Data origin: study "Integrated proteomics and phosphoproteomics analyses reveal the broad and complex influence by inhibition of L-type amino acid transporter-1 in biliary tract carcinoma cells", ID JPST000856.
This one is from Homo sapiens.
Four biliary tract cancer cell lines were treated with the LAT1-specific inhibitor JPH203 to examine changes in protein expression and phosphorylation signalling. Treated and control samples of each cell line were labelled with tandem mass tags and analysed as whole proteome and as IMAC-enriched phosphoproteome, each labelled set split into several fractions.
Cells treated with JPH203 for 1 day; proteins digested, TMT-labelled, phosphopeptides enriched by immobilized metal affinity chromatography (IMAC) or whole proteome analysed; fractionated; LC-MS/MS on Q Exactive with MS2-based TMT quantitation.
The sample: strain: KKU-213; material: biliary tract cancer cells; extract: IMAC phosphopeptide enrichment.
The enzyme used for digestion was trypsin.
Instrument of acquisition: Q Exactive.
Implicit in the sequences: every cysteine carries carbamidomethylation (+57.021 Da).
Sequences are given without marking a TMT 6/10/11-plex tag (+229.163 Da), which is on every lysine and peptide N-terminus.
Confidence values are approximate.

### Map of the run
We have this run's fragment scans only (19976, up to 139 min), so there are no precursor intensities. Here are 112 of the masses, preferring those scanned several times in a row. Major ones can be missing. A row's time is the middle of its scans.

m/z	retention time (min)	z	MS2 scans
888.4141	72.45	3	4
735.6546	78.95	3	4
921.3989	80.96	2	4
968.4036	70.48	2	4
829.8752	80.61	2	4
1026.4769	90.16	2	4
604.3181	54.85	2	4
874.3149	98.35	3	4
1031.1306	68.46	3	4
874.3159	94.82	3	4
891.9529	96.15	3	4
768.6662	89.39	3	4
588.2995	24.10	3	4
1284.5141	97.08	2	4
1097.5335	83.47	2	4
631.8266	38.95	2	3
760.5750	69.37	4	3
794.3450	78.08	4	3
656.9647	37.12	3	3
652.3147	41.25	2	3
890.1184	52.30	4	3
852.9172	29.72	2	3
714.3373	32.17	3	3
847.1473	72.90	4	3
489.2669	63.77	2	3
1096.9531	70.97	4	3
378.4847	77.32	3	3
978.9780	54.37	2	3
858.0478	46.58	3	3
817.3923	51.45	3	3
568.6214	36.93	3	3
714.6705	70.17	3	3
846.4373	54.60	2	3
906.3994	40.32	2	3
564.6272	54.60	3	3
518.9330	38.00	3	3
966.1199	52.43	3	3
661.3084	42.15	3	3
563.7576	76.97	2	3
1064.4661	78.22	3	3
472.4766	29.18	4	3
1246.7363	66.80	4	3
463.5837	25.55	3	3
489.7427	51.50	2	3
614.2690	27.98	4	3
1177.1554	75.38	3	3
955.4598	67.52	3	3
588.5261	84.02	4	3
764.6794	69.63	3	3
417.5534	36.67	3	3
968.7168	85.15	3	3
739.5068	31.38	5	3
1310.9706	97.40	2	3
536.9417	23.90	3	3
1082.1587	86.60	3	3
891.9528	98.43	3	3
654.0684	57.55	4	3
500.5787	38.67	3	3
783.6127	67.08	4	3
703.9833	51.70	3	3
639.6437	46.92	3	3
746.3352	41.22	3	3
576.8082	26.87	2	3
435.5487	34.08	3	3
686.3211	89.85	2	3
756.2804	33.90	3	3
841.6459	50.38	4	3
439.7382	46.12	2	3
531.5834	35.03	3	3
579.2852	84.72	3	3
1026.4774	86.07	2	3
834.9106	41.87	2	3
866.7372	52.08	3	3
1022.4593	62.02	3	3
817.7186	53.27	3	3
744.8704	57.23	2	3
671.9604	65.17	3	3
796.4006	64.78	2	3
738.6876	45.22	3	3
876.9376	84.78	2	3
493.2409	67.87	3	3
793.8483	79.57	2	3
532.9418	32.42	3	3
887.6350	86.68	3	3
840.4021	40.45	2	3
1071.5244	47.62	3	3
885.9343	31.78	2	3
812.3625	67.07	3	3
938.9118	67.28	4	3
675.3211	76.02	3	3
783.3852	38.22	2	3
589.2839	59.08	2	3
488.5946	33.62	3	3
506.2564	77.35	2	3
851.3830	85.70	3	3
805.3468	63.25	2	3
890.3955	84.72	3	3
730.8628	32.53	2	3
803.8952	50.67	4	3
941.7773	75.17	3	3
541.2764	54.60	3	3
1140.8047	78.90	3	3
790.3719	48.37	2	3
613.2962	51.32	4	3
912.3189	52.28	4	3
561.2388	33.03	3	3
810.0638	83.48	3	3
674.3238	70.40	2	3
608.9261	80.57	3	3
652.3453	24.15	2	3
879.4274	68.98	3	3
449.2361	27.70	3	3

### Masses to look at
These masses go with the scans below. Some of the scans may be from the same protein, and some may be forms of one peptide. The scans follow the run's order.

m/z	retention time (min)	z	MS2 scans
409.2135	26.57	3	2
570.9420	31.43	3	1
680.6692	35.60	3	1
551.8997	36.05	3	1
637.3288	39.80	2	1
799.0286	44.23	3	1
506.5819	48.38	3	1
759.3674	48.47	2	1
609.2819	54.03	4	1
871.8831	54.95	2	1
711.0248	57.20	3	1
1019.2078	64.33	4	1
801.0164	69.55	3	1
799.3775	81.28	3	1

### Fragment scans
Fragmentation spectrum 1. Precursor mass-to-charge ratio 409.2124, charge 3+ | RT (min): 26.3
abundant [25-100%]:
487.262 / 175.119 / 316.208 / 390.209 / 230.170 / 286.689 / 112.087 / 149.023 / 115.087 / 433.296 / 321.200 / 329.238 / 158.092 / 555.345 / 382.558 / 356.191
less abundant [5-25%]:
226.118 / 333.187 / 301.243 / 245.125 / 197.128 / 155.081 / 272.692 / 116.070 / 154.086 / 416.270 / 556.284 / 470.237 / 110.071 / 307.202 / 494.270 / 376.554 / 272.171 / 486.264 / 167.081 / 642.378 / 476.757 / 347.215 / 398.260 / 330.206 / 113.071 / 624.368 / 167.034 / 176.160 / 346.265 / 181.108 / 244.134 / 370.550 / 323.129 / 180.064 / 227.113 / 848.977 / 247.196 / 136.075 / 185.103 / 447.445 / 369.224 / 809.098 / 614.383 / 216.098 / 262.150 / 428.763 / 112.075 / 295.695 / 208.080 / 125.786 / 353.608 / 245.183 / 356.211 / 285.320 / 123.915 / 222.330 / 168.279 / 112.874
Fragment assignments: 175.12: y1+ +R, 262.15: y2+ +S, 333.19: y3+ +A, 390.21: y4+ +G, 487.26: y5+ +P, 244.13: y5++, 329.24: b1+ +V, 416.27: b2+ +S, 286.69: b3++ +R, 158.09: y1-NH3+, 245.13: y2-NH3+, 470.24: y5-NH3+, 556.28: y6-H3PO4+, 398.26: b2-H2O+, 555.35: b3-NH3+, 321.20: b4-H3PO4++, 301.24: a1+, 376.55: parent-H3PO4+++, 216.10: internal GAS, 226.12: internal PGA, 112.09: Imm-R-NH3, 230.17: tag ion
First choice: VSRS[Phospho]PGASR [0.99]
From: Splicing factor, suppressor of white-apricot homolog (SFSWAP, Q12872)

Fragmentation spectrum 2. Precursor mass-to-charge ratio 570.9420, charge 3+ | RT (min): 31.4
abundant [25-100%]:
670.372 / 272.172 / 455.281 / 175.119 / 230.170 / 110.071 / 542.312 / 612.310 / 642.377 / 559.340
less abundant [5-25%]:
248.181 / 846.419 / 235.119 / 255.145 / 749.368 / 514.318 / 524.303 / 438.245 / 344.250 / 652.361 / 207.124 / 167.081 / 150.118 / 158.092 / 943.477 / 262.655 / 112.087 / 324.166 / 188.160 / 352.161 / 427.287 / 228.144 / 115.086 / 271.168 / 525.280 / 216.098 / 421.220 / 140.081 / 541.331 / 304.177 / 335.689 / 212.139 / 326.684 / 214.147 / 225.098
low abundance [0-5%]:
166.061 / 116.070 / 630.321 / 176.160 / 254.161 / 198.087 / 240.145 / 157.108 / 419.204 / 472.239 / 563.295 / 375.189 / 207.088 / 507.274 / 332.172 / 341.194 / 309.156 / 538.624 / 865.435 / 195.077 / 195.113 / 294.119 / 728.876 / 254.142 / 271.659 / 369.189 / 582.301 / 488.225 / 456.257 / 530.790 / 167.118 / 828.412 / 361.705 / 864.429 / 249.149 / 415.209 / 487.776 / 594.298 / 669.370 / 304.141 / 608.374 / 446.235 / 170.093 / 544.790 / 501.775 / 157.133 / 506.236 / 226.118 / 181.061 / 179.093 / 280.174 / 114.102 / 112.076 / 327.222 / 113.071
Fragment assignments: 175.12: y1+ +R, 272.17: y2+ +P, 327.22: b1+ +P, 455.28: b2+ +Q, 542.31: b3+ +S, 670.37: b4+ +Q, 544.79: b8++, 157.11: y1-H2O+, 158.09: y1-NH3+, 254.16: y2-H2O+, 255.15: y2-NH3+, 341.19: y3-H3PO4+, 438.25: y4-H3PO4+, 612.31: y6-H3PO4+, 749.37: y7-H3PO4+, 375.19: y7-H3PO4++, 846.42: y8-H3PO4+, 943.48: y9-H3PO4+, 472.24: y9-H3PO4++, 524.30: b3-H2O+, 652.36: b4-H2O+, 427.29: a2+, 514.32: a3+, 642.38: a4+, 167.12: internal PP-CO, 195.11: internal PP, 198.09: internal QS-H2O, 207.09: internal HS-H2O, 207.12: internal PH-CO, 216.10: internal QS, 225.10: internal HS, 226.12: internal QP, 235.12: internal PH, 332.17: internal PPH, 419.20: internal PPHS, 506.24: internal PPHSS, 110.07: Imm-H, 112.09: Imm-R-NH3, 230.17: tag ion
First choice: PQSQPPHSSPS[Phospho]PR [0.90]; or PQSQPPHSS[Phospho]PSPR [0.10]
From: Histone acetyltransferase p300 (EP300, Q09472) (or a close relative)

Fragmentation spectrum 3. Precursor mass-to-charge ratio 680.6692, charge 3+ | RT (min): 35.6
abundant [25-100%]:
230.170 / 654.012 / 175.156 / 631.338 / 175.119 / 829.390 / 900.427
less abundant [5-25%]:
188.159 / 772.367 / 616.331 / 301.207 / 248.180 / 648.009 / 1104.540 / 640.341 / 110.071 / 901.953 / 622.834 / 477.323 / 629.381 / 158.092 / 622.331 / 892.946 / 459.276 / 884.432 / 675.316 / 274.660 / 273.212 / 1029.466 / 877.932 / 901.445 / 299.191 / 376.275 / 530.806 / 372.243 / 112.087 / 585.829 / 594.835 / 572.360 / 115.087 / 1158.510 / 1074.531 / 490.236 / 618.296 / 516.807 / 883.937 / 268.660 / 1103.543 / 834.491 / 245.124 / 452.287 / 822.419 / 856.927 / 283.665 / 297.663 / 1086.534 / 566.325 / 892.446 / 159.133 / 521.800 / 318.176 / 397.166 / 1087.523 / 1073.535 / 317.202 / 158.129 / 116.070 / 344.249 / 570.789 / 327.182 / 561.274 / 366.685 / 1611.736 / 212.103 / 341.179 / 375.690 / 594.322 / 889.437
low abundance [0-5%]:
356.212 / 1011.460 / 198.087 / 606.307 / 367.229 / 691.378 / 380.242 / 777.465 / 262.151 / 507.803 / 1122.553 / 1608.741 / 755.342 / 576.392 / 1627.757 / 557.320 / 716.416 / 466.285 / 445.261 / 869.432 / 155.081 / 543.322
Fragment assignments: 175.12: y1+ +R, 262.15: y2+ +S, 490.24: y6+, 561.27: y7+ +A, 618.30: y8+ +G, 675.32: y9+ +G, 772.37: y10+ +P, 829.39: y11+ +G, 900.43: y12+ +A, 1029.47: y13+ +E, 1158.51: y14+ +E, 822.42: y17++ +GAK, 397.17: b1+ +S[Phospho], 570.79: b6++, 606.31: b7++ +A, 158.09: y1-NH3+, 245.12: y2-NH3+, 755.34: y10-NH3+, 1011.46: y13-H2O+, 356.21: b2-H3PO4+, 1122.55: b6-H2O+, 521.80: b6-H3PO4++, 557.32: b7-H3PO4++, 585.83: b8-H3PO4++, 691.38: b11-H3PO4++, 648.01: parent-H3PO4+++, 212.10: internal GPG, 112.09: Imm-R-NH3, 230.17: tag ion
First choice: S[Phospho]GAKEEAGPGGAGGGGSR [0.99]
From: Splicing factor, suppressor of white-apricot homolog (SFSWAP, Q12872)

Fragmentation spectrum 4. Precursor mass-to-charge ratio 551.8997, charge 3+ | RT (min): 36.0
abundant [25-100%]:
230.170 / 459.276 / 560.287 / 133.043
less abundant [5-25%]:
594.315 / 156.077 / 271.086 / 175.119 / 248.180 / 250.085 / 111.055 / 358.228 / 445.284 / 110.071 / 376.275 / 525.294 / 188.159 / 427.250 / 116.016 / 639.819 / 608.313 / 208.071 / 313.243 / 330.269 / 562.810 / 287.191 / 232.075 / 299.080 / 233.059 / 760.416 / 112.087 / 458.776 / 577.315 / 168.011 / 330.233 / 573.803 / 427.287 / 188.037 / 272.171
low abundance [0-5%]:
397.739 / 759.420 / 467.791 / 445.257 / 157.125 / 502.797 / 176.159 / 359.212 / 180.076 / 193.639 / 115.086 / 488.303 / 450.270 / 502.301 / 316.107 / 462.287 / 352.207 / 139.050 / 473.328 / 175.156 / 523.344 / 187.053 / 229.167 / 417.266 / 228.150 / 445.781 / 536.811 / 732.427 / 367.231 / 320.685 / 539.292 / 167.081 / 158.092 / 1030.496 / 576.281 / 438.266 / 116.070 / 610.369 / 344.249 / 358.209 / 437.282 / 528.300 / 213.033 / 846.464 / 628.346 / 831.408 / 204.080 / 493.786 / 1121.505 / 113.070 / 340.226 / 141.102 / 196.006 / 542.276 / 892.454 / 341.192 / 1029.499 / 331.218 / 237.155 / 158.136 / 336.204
Fragment assignments: 250.09: y2+ +CA, 287.19: b1+ +G, 358.23: b2+ +A, 445.26: b3+ +S, 560.29: b4+ +D, 459.28: b5++ +K, 539.29: b6++ +C, 232.08: y2-H2O+, 427.25: b3-H2O+, 542.28: b4-H2O+, 450.27: b5-H2O++, 573.80: b7-H3PO4++, 330.23: a2+, 417.27: a3+, 133.04: Imm-C(cam), 230.17: tag ion
First choice: GASDKCS[Phospho]CCA [0.99]
From: Metallothionein-2 (MT2A, P02795)

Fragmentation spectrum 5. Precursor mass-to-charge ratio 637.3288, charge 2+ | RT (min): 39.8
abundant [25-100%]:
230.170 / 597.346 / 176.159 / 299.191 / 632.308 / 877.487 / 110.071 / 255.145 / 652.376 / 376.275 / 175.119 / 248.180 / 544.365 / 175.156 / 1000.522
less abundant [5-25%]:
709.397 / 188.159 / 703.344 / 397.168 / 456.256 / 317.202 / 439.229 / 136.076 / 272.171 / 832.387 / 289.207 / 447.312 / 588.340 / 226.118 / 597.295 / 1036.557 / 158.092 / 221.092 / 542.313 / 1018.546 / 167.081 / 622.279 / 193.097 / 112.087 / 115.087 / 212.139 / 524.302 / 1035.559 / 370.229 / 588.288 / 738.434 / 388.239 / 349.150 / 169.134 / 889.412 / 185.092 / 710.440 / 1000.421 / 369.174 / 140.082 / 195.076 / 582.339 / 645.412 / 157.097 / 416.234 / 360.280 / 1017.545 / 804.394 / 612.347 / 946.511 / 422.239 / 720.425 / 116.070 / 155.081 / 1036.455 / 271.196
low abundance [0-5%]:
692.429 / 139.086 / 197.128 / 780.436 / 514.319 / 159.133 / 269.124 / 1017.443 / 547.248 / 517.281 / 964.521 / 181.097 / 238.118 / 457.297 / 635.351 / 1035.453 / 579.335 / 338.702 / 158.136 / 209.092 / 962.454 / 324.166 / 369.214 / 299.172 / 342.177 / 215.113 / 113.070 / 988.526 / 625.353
Fragment assignments: 175.12: y1+ +R, 272.17: y2+ +P, 456.26: y4+ +PS, 652.38: y6+ +PV, 780.44: y7+ +Q, 877.49: y8+ +P, 397.17: b1+ +S[Phospho], 622.28: b3+ +PQ, 158.09: y1-NH3+, 255.15: y2-NH3+, 342.18: y3-NH3+, 439.23: y4-NH3+, 635.35: y6-NH3+, 524.30: b3-H3PO4+, 720.43: b5-H3PO4+, 369.17: a1+, 588.34: parent-H3PO4++, 422.24: internal PQPV, 112.09: Imm-R-NH3, 230.17: tag ion
First choice: S[Phospho]PQPVPSPR [0.99]
From: Histone acetyltransferase p300 (EP300, Q09472)

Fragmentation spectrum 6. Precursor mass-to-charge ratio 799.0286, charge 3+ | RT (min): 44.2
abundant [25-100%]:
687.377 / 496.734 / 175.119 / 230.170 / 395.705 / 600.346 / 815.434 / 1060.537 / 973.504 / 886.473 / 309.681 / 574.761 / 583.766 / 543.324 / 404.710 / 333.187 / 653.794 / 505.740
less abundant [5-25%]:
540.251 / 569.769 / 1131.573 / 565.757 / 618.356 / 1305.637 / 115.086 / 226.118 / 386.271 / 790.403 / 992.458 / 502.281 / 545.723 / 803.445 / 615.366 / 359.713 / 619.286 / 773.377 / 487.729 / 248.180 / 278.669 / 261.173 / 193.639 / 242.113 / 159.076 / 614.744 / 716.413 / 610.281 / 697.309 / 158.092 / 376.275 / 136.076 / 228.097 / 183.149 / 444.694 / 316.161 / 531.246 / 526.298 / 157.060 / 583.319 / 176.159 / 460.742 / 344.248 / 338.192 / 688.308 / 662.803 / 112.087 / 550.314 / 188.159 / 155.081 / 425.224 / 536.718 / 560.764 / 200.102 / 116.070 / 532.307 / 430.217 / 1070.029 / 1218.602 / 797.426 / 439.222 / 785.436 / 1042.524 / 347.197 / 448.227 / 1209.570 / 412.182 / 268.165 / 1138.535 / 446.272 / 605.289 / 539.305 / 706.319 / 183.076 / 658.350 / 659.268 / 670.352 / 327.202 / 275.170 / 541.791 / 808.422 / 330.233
Fragment assignments: 175.12: y1+ +R, 333.19: y3+ +GT, 446.27: y4+ +L, 543.32: y5+ +P, 600.35: y6+ +G, 687.38: y7+ +S, 815.43: y8+ +Q, 886.47: y9+ +A, 973.50: y10+ +S, 1060.54: y11+ +S, 1131.57: y12+ +A, 1218.60: y13+ +S, 1305.64: y14+ +S, 386.27: b1+ +R, 193.64: b1++, 275.17: b2++ +Y, 444.69: b5++ +S[Phospho]GD, 545.72: b7++ +SD, 158.09: y1-NH3+, 316.16: y3-NH3+, 526.30: y5-NH3+, 583.32: y6-NH3+, 670.35: y7-NH3+, 797.43: y8-H2O+, 1042.52: y11-H2O+, 532.31: b2-NH3+, 618.36: b3-H3PO4+, 309.68: b3-H3PO4++, 338.19: b4-H3PO4++, 790.40: b5-H3PO4+, 395.71: b5-H3PO4++, 439.22: b6-H3PO4++, 992.46: b7-H3PO4+, 496.73: b7-H3PO4++, 536.72: b7-H2O++, 540.25: b8-H3PO4++, 583.77: b9-H3PO4++, 619.29: b10-H3PO4++, 659.27: b10-H2O++, 662.80: b11-H3PO4++, 706.32: b12-H3PO4++, 155.08: internal GP, 159.08: internal SA, 200.10: internal AQ, 242.11: internal SGP, 268.17: internal GPL, 112.09: Imm-R-NH3, 136.08: Imm-Y, 230.17: tag ion
First choice: RYS[Phospho]GDSDSSASSAQSGPLGTR [0.99]
From: GAS2-like protein 1 (GAS2L1, Q99501)

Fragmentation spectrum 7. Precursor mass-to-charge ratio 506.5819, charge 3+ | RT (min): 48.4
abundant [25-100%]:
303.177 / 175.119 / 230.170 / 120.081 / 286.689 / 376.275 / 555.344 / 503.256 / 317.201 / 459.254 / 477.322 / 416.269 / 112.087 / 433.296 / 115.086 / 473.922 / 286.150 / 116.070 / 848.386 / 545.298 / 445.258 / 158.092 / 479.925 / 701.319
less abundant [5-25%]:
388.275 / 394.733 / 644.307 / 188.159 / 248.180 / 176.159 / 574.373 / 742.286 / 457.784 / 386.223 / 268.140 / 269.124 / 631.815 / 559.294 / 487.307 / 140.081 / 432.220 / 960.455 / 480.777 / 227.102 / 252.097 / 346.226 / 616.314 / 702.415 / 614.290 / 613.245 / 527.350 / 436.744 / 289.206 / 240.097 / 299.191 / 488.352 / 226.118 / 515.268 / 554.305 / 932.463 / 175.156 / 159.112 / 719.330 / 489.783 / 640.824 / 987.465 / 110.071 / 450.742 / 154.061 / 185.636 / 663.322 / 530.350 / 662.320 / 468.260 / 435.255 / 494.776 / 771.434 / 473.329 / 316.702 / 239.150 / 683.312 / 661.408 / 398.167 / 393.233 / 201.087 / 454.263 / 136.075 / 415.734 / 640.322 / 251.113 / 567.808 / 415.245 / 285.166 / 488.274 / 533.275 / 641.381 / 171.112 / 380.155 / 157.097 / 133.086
Fragment assignments: 175.12: y1+ +R, 303.18: y2+ +Q, 432.22: y3+ +E, 503.26: y4+ +A, 317.20: b1+ +S, 416.27: b2+ +V, 286.69: b3++ +R, 158.09: y1-NH3+, 285.17: y2-H2O+, 286.15: y2-NH3+, 614.29: y5-H2O+, 701.32: y6-H3PO4+, 848.39: y7-H3PO4+, 555.34: b3-NH3+, 702.42: b4-NH3+, 394.73: b5-H3PO4++, 459.25: b6-H3PO4++, 494.78: b7-H3PO4++, 559.29: b8-H3PO4++, 289.21: a1+, 388.28: a2+, 473.92: parent-H3PO4+++, 201.09: internal EA, 112.09: Imm-R-NH3, 120.08: Imm-F, 230.17: tag ion
First choice: SVRFS[Phospho]EAEQR [0.99]
From: DNA replication licensing factor MCM7 (MCM7, P33993)

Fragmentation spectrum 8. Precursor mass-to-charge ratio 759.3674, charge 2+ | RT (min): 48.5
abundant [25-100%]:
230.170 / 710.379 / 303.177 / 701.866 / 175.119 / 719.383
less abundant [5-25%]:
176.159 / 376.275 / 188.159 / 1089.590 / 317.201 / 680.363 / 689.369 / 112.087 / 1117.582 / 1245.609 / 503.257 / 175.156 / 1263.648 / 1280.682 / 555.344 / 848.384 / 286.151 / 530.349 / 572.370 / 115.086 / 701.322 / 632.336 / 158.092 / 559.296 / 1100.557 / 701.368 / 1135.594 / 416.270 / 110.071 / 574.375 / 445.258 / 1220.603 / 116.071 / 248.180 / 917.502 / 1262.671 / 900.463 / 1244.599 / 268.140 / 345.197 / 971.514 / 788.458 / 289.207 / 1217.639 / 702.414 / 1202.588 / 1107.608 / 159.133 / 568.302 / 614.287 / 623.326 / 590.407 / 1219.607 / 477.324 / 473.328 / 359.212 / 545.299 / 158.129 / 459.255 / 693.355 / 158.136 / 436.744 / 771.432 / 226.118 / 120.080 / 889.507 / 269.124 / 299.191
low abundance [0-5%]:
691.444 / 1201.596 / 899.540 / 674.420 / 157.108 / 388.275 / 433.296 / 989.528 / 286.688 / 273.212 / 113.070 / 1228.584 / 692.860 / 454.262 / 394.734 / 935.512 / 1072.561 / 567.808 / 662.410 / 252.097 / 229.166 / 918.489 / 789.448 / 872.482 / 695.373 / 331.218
Same neutral mass as scan 7, in a different charge state and at about the same time. The peaks in common include scan 7's b1+, b2+, y1+, y2+ and y4+.
Fragment assignments: 175.12: y1+ +R, 303.18: y2+ +Q, 503.26: y4+ +AE, 317.20: b1+ +S, 416.27: b2+ +V, 572.37: b3+ +R, 157.11: y1-H2O+, 158.09: y1-NH3+, 286.15: y2-NH3+, 614.29: y5-H2O+, 701.32: y6-H3PO4+, 848.38: y7-H3PO4+, 555.34: b3-NH3+, 702.41: b4-NH3+, 788.46: b5-H3PO4+, 394.73: b5-H3PO4++, 917.50: b6-H3PO4+, 459.26: b6-H3PO4++, 1117.58: b8-H3PO4+, 559.30: b8-H3PO4++, 623.33: b9-H3PO4++, 289.21: a1+, 388.28: a2+, 710.38: parent-H3PO4++, 112.09: Imm-R-NH3, 120.08: Imm-F, 230.17: tag ion
First choice: SVRFS[Phospho]EAEQR [0.99]
From: DNA replication licensing factor MCM7 (MCM7, P33993)

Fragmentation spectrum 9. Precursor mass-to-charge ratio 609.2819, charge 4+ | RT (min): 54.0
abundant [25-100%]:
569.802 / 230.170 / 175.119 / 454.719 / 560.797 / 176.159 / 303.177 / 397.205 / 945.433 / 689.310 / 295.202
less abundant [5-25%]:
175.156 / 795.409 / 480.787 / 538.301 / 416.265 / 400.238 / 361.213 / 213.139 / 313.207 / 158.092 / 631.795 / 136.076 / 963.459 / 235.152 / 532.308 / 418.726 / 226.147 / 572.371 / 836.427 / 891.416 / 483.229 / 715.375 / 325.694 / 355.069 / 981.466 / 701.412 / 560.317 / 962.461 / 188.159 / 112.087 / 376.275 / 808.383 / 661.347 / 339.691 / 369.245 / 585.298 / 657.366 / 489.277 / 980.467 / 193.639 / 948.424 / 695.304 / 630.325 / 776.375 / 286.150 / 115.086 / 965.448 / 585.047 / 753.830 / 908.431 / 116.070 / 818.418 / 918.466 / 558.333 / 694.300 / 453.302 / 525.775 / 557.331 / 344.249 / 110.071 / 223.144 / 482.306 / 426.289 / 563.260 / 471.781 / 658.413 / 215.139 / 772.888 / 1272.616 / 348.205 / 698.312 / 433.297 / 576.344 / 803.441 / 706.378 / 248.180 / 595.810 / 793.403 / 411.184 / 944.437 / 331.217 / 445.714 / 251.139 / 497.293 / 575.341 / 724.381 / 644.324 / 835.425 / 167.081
Fragment assignments: none
First choice: unknown

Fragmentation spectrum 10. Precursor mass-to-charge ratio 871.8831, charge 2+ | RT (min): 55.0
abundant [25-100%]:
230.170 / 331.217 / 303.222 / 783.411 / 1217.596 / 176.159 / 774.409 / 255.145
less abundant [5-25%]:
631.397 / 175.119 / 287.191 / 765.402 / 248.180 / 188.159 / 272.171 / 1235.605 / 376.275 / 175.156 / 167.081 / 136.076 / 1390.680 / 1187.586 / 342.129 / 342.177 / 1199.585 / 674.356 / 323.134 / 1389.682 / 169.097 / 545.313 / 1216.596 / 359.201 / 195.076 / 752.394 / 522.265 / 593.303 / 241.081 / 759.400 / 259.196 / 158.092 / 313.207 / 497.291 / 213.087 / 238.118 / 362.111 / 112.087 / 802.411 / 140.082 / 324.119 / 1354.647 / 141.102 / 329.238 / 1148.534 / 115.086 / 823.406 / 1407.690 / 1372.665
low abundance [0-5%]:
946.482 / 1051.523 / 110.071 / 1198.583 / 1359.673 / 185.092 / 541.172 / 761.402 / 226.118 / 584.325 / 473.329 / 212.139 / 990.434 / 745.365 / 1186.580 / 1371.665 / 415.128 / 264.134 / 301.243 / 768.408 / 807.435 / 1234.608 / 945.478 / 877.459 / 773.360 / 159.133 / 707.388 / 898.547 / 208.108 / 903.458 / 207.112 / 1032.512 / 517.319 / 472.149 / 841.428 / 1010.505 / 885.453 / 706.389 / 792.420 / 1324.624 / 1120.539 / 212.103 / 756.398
Fragment assignments: 175.12: y1+ +R, 272.17: y2+ +P, 359.20: y3+ +S, 522.27: y4+ +Y, 593.30: y5+ +A, 706.39: y6+ +L, 807.44: y7+ +T, 331.22: b1+ +T, 158.09: y1-NH3+, 255.15: y2-NH3+, 342.18: y3-NH3+, 497.29: b3-H3PO4+, 584.33: b4-H3PO4+, 303.22: a1+, 112.09: Imm-R-NH3, 136.08: Imm-Y, 230.17: tag ion
First choice: TPS[Phospho]SSS[Phospho]TLAYSPR [0.30]; or TPS[Phospho]SS[Phospho]STLAYSPR [0.25]; or T[Phospho]PSSS[Phospho]STLAYSPR [0.10]; or TPSS[Phospho]S[Phospho]STLAYSPR [0.10]; or other [0.25]
From: E3 ubiquitin-protein ligase TRAF7 (TRAF7, Q6Q0C0), if the peptide is right

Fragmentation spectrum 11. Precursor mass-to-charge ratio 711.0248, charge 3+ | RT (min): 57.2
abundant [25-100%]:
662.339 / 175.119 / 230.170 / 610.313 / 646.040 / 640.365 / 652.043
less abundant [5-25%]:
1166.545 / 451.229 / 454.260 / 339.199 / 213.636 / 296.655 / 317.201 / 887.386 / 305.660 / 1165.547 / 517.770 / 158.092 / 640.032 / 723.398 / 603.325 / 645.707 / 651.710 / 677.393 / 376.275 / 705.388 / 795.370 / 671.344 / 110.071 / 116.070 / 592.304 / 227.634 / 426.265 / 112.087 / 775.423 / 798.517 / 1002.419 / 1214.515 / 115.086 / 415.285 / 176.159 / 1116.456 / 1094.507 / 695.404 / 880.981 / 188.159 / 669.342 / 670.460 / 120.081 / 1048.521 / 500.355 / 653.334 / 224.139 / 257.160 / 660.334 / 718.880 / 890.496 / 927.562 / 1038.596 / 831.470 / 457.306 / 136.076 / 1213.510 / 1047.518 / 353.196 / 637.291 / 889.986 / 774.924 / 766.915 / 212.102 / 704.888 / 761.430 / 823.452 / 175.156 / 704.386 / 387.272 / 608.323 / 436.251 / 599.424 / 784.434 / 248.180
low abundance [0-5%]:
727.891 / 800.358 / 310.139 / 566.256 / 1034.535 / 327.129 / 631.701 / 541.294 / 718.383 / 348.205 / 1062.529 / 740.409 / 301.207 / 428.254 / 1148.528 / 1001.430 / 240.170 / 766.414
Fragment assignments: 175.12: y1+ +R, 387.27: y3+ +LV, 500.36: y4+ +L, 599.42: y5+ +V, 670.46: y6+ +A, 798.52: y7+ +Q, 927.56: y8+ +E, 301.21: b1+ +A, 457.31: b2+ +R, 158.09: y1-NH3+, 257.16: y2-NH3+, 1038.60: y9-H2O+, 112.09: Imm-R-NH3, 230.17: tag ion
First choice: ARS[Phospho]QS[Phospho]REEQAVLLVR [0.90]
From: GAS2-like protein 1 (GAS2L1, Q99501)

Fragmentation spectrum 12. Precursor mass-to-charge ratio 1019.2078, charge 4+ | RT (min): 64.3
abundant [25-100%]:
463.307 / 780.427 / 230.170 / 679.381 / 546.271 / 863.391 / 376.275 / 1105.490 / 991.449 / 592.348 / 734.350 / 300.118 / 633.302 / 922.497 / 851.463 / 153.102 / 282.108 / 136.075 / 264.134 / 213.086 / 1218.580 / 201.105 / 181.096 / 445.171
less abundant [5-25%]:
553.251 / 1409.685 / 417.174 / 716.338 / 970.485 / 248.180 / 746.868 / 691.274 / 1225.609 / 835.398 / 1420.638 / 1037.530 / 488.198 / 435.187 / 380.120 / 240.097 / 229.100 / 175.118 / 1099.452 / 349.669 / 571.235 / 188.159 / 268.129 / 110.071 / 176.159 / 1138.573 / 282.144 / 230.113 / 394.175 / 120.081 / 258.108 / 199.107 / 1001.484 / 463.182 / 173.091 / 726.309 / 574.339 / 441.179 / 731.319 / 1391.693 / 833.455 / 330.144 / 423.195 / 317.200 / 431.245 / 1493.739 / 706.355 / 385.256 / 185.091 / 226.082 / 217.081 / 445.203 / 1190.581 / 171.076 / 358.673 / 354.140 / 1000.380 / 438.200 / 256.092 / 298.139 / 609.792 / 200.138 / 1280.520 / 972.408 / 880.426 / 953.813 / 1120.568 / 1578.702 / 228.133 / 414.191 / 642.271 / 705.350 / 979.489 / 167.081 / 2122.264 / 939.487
Fragment assignments: none
First choice: no peptide assigned

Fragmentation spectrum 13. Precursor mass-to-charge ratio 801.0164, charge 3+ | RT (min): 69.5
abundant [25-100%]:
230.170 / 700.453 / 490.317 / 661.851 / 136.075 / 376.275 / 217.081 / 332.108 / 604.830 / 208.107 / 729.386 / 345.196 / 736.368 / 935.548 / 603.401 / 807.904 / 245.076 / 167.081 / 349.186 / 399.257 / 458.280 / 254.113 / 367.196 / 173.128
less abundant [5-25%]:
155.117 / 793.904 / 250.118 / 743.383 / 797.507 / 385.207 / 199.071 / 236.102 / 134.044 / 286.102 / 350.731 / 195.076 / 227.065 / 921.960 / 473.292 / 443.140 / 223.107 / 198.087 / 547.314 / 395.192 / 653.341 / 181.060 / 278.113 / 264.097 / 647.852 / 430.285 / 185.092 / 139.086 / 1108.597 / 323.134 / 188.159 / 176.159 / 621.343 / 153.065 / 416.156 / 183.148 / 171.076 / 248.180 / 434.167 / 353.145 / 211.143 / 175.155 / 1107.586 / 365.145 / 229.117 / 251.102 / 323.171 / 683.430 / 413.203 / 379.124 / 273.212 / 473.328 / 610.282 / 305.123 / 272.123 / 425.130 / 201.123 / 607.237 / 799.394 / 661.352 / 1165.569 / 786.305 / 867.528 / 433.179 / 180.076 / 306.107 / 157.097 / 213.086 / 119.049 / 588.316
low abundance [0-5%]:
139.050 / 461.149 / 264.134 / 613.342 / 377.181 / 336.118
Fragment assignments: 134.04: y1+ +D, 345.20: b1+ +D, 458.28: b2+ +I, 621.34: b3+ +Y, 736.37: b4+ +D, 547.31: b5++ +K, 604.83: b6++ +D, 661.85: b7++ +N, 743.38: b8++ +Y, 807.90: b9++ +E, 921.96: b11++ +LD, 217.08: y2-H3PO4+, 332.11: y3-H3PO4+, 461.15: y4-H3PO4+, 653.34: b7-NH3++, 799.39: b9-NH3++, 430.29: a2+, 588.32: internal DKD, 136.08: Imm-Y, 230.17: tag ion
First choice: DIYDKDNYELDEDT[Phospho]D [0.99]
From: Zinc finger MYM-type protein 2 (ZMYM2, Q9UBW7)

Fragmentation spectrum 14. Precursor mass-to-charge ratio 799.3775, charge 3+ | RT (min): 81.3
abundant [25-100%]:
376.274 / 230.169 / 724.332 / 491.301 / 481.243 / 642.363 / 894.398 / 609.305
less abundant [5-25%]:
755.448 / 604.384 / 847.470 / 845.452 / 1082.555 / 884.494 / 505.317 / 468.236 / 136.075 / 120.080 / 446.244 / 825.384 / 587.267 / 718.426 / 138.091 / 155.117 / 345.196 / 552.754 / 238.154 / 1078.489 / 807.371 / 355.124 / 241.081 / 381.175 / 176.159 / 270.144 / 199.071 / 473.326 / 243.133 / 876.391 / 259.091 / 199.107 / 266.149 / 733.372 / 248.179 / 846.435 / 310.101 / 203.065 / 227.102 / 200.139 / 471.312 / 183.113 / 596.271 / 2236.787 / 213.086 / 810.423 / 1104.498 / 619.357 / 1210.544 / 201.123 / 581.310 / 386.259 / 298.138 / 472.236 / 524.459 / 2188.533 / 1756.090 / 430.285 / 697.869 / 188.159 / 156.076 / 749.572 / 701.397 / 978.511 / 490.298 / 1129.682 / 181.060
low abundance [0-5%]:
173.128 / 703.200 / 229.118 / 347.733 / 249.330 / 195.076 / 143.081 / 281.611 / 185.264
Fragment assignments: 376.27: y1+ +K, 491.30: y2+ +D, 604.38: y3+ +L, 718.43: y4+ +N, 847.47: y5+ +E, 345.20: b1+ +D, 446.24: b2+ +T, 609.31: b3+ +Y, 724.33: b4+ +D, 825.38: b5+ +T, 701.40: y4-NH3+, 807.37: b5-H2O+, 581.31: a3+, 136.08: Imm-Y, 230.17: tag ion
First choice: DTYDTS[Phospho]IDSLEENLDK [0.70]; or DTYDTSIDS[Phospho]LEENLDK [0.25]
From: Isoform 3 of Ligand-dependent corepressor (LCOR, Q96JN0-3)

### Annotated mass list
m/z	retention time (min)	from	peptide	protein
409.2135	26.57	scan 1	VSRS[Phospho]PGASR	SFSWAP
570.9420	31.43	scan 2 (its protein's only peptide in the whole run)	PQSQPPHSSPS[Phospho]PR (site uncertain)	EP300 (or a close relative) (rests on one peptide)
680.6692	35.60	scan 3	S[Phospho]GAKEEAGPGGAGGGGSR	SFSWAP
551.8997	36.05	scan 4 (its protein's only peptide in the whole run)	GASDKCS[Phospho]CCA	MT2A (rests on one peptide)
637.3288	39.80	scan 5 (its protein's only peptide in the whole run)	S[Phospho]PQPVPSPR	EP300 (rests on one peptide)
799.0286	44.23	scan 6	RYS[Phospho]GDSDSSASSAQSGPLGTR	GAS2L1
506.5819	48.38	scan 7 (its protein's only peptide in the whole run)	SVRFS[Phospho]EAEQR	MCM7 (rests on one peptide)
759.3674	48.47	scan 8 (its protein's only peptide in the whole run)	SVRFS[Phospho]EAEQR	MCM7 (rests on one peptide)
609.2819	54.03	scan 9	unassigned	-
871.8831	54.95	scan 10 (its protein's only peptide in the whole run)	TPS[Phospho]SSS[Phospho]TLAYSPR (only a guess)	TRAF7, if the peptide is right (rests on one peptide)
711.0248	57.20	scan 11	ARS[Phospho]QS[Phospho]REEQAVLLVR	GAS2L1
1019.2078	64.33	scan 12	unassigned	-
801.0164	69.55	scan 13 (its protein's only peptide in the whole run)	DIYDKDNYELDEDT[Phospho]D	ZMYM2 (rests on one peptide)
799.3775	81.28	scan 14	DTYDTS[Phospho]IDSLEENLDK (site uncertain)	LCOR

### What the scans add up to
- Scans 1 and 3: 2 peptides of Splicing factor, suppressor of white-apricot homolog (SFSWAP, Q12872). These scans cover residues 15-32 and 831-839 of its 951 residues.
- Scans 2 and 5: 2 peptides of Histone acetyltransferase p300 (EP300, Q09472). These scans cover residues 2309-2330 of its 2414 residues. 1 of the peptides could also come from a close relative.
- Scans 6 and 11: 2 peptides of GAS2-like protein 1 (GAS2L1, Q99501). These scans cover residues 350-370 and 434-448 of its 681 residues.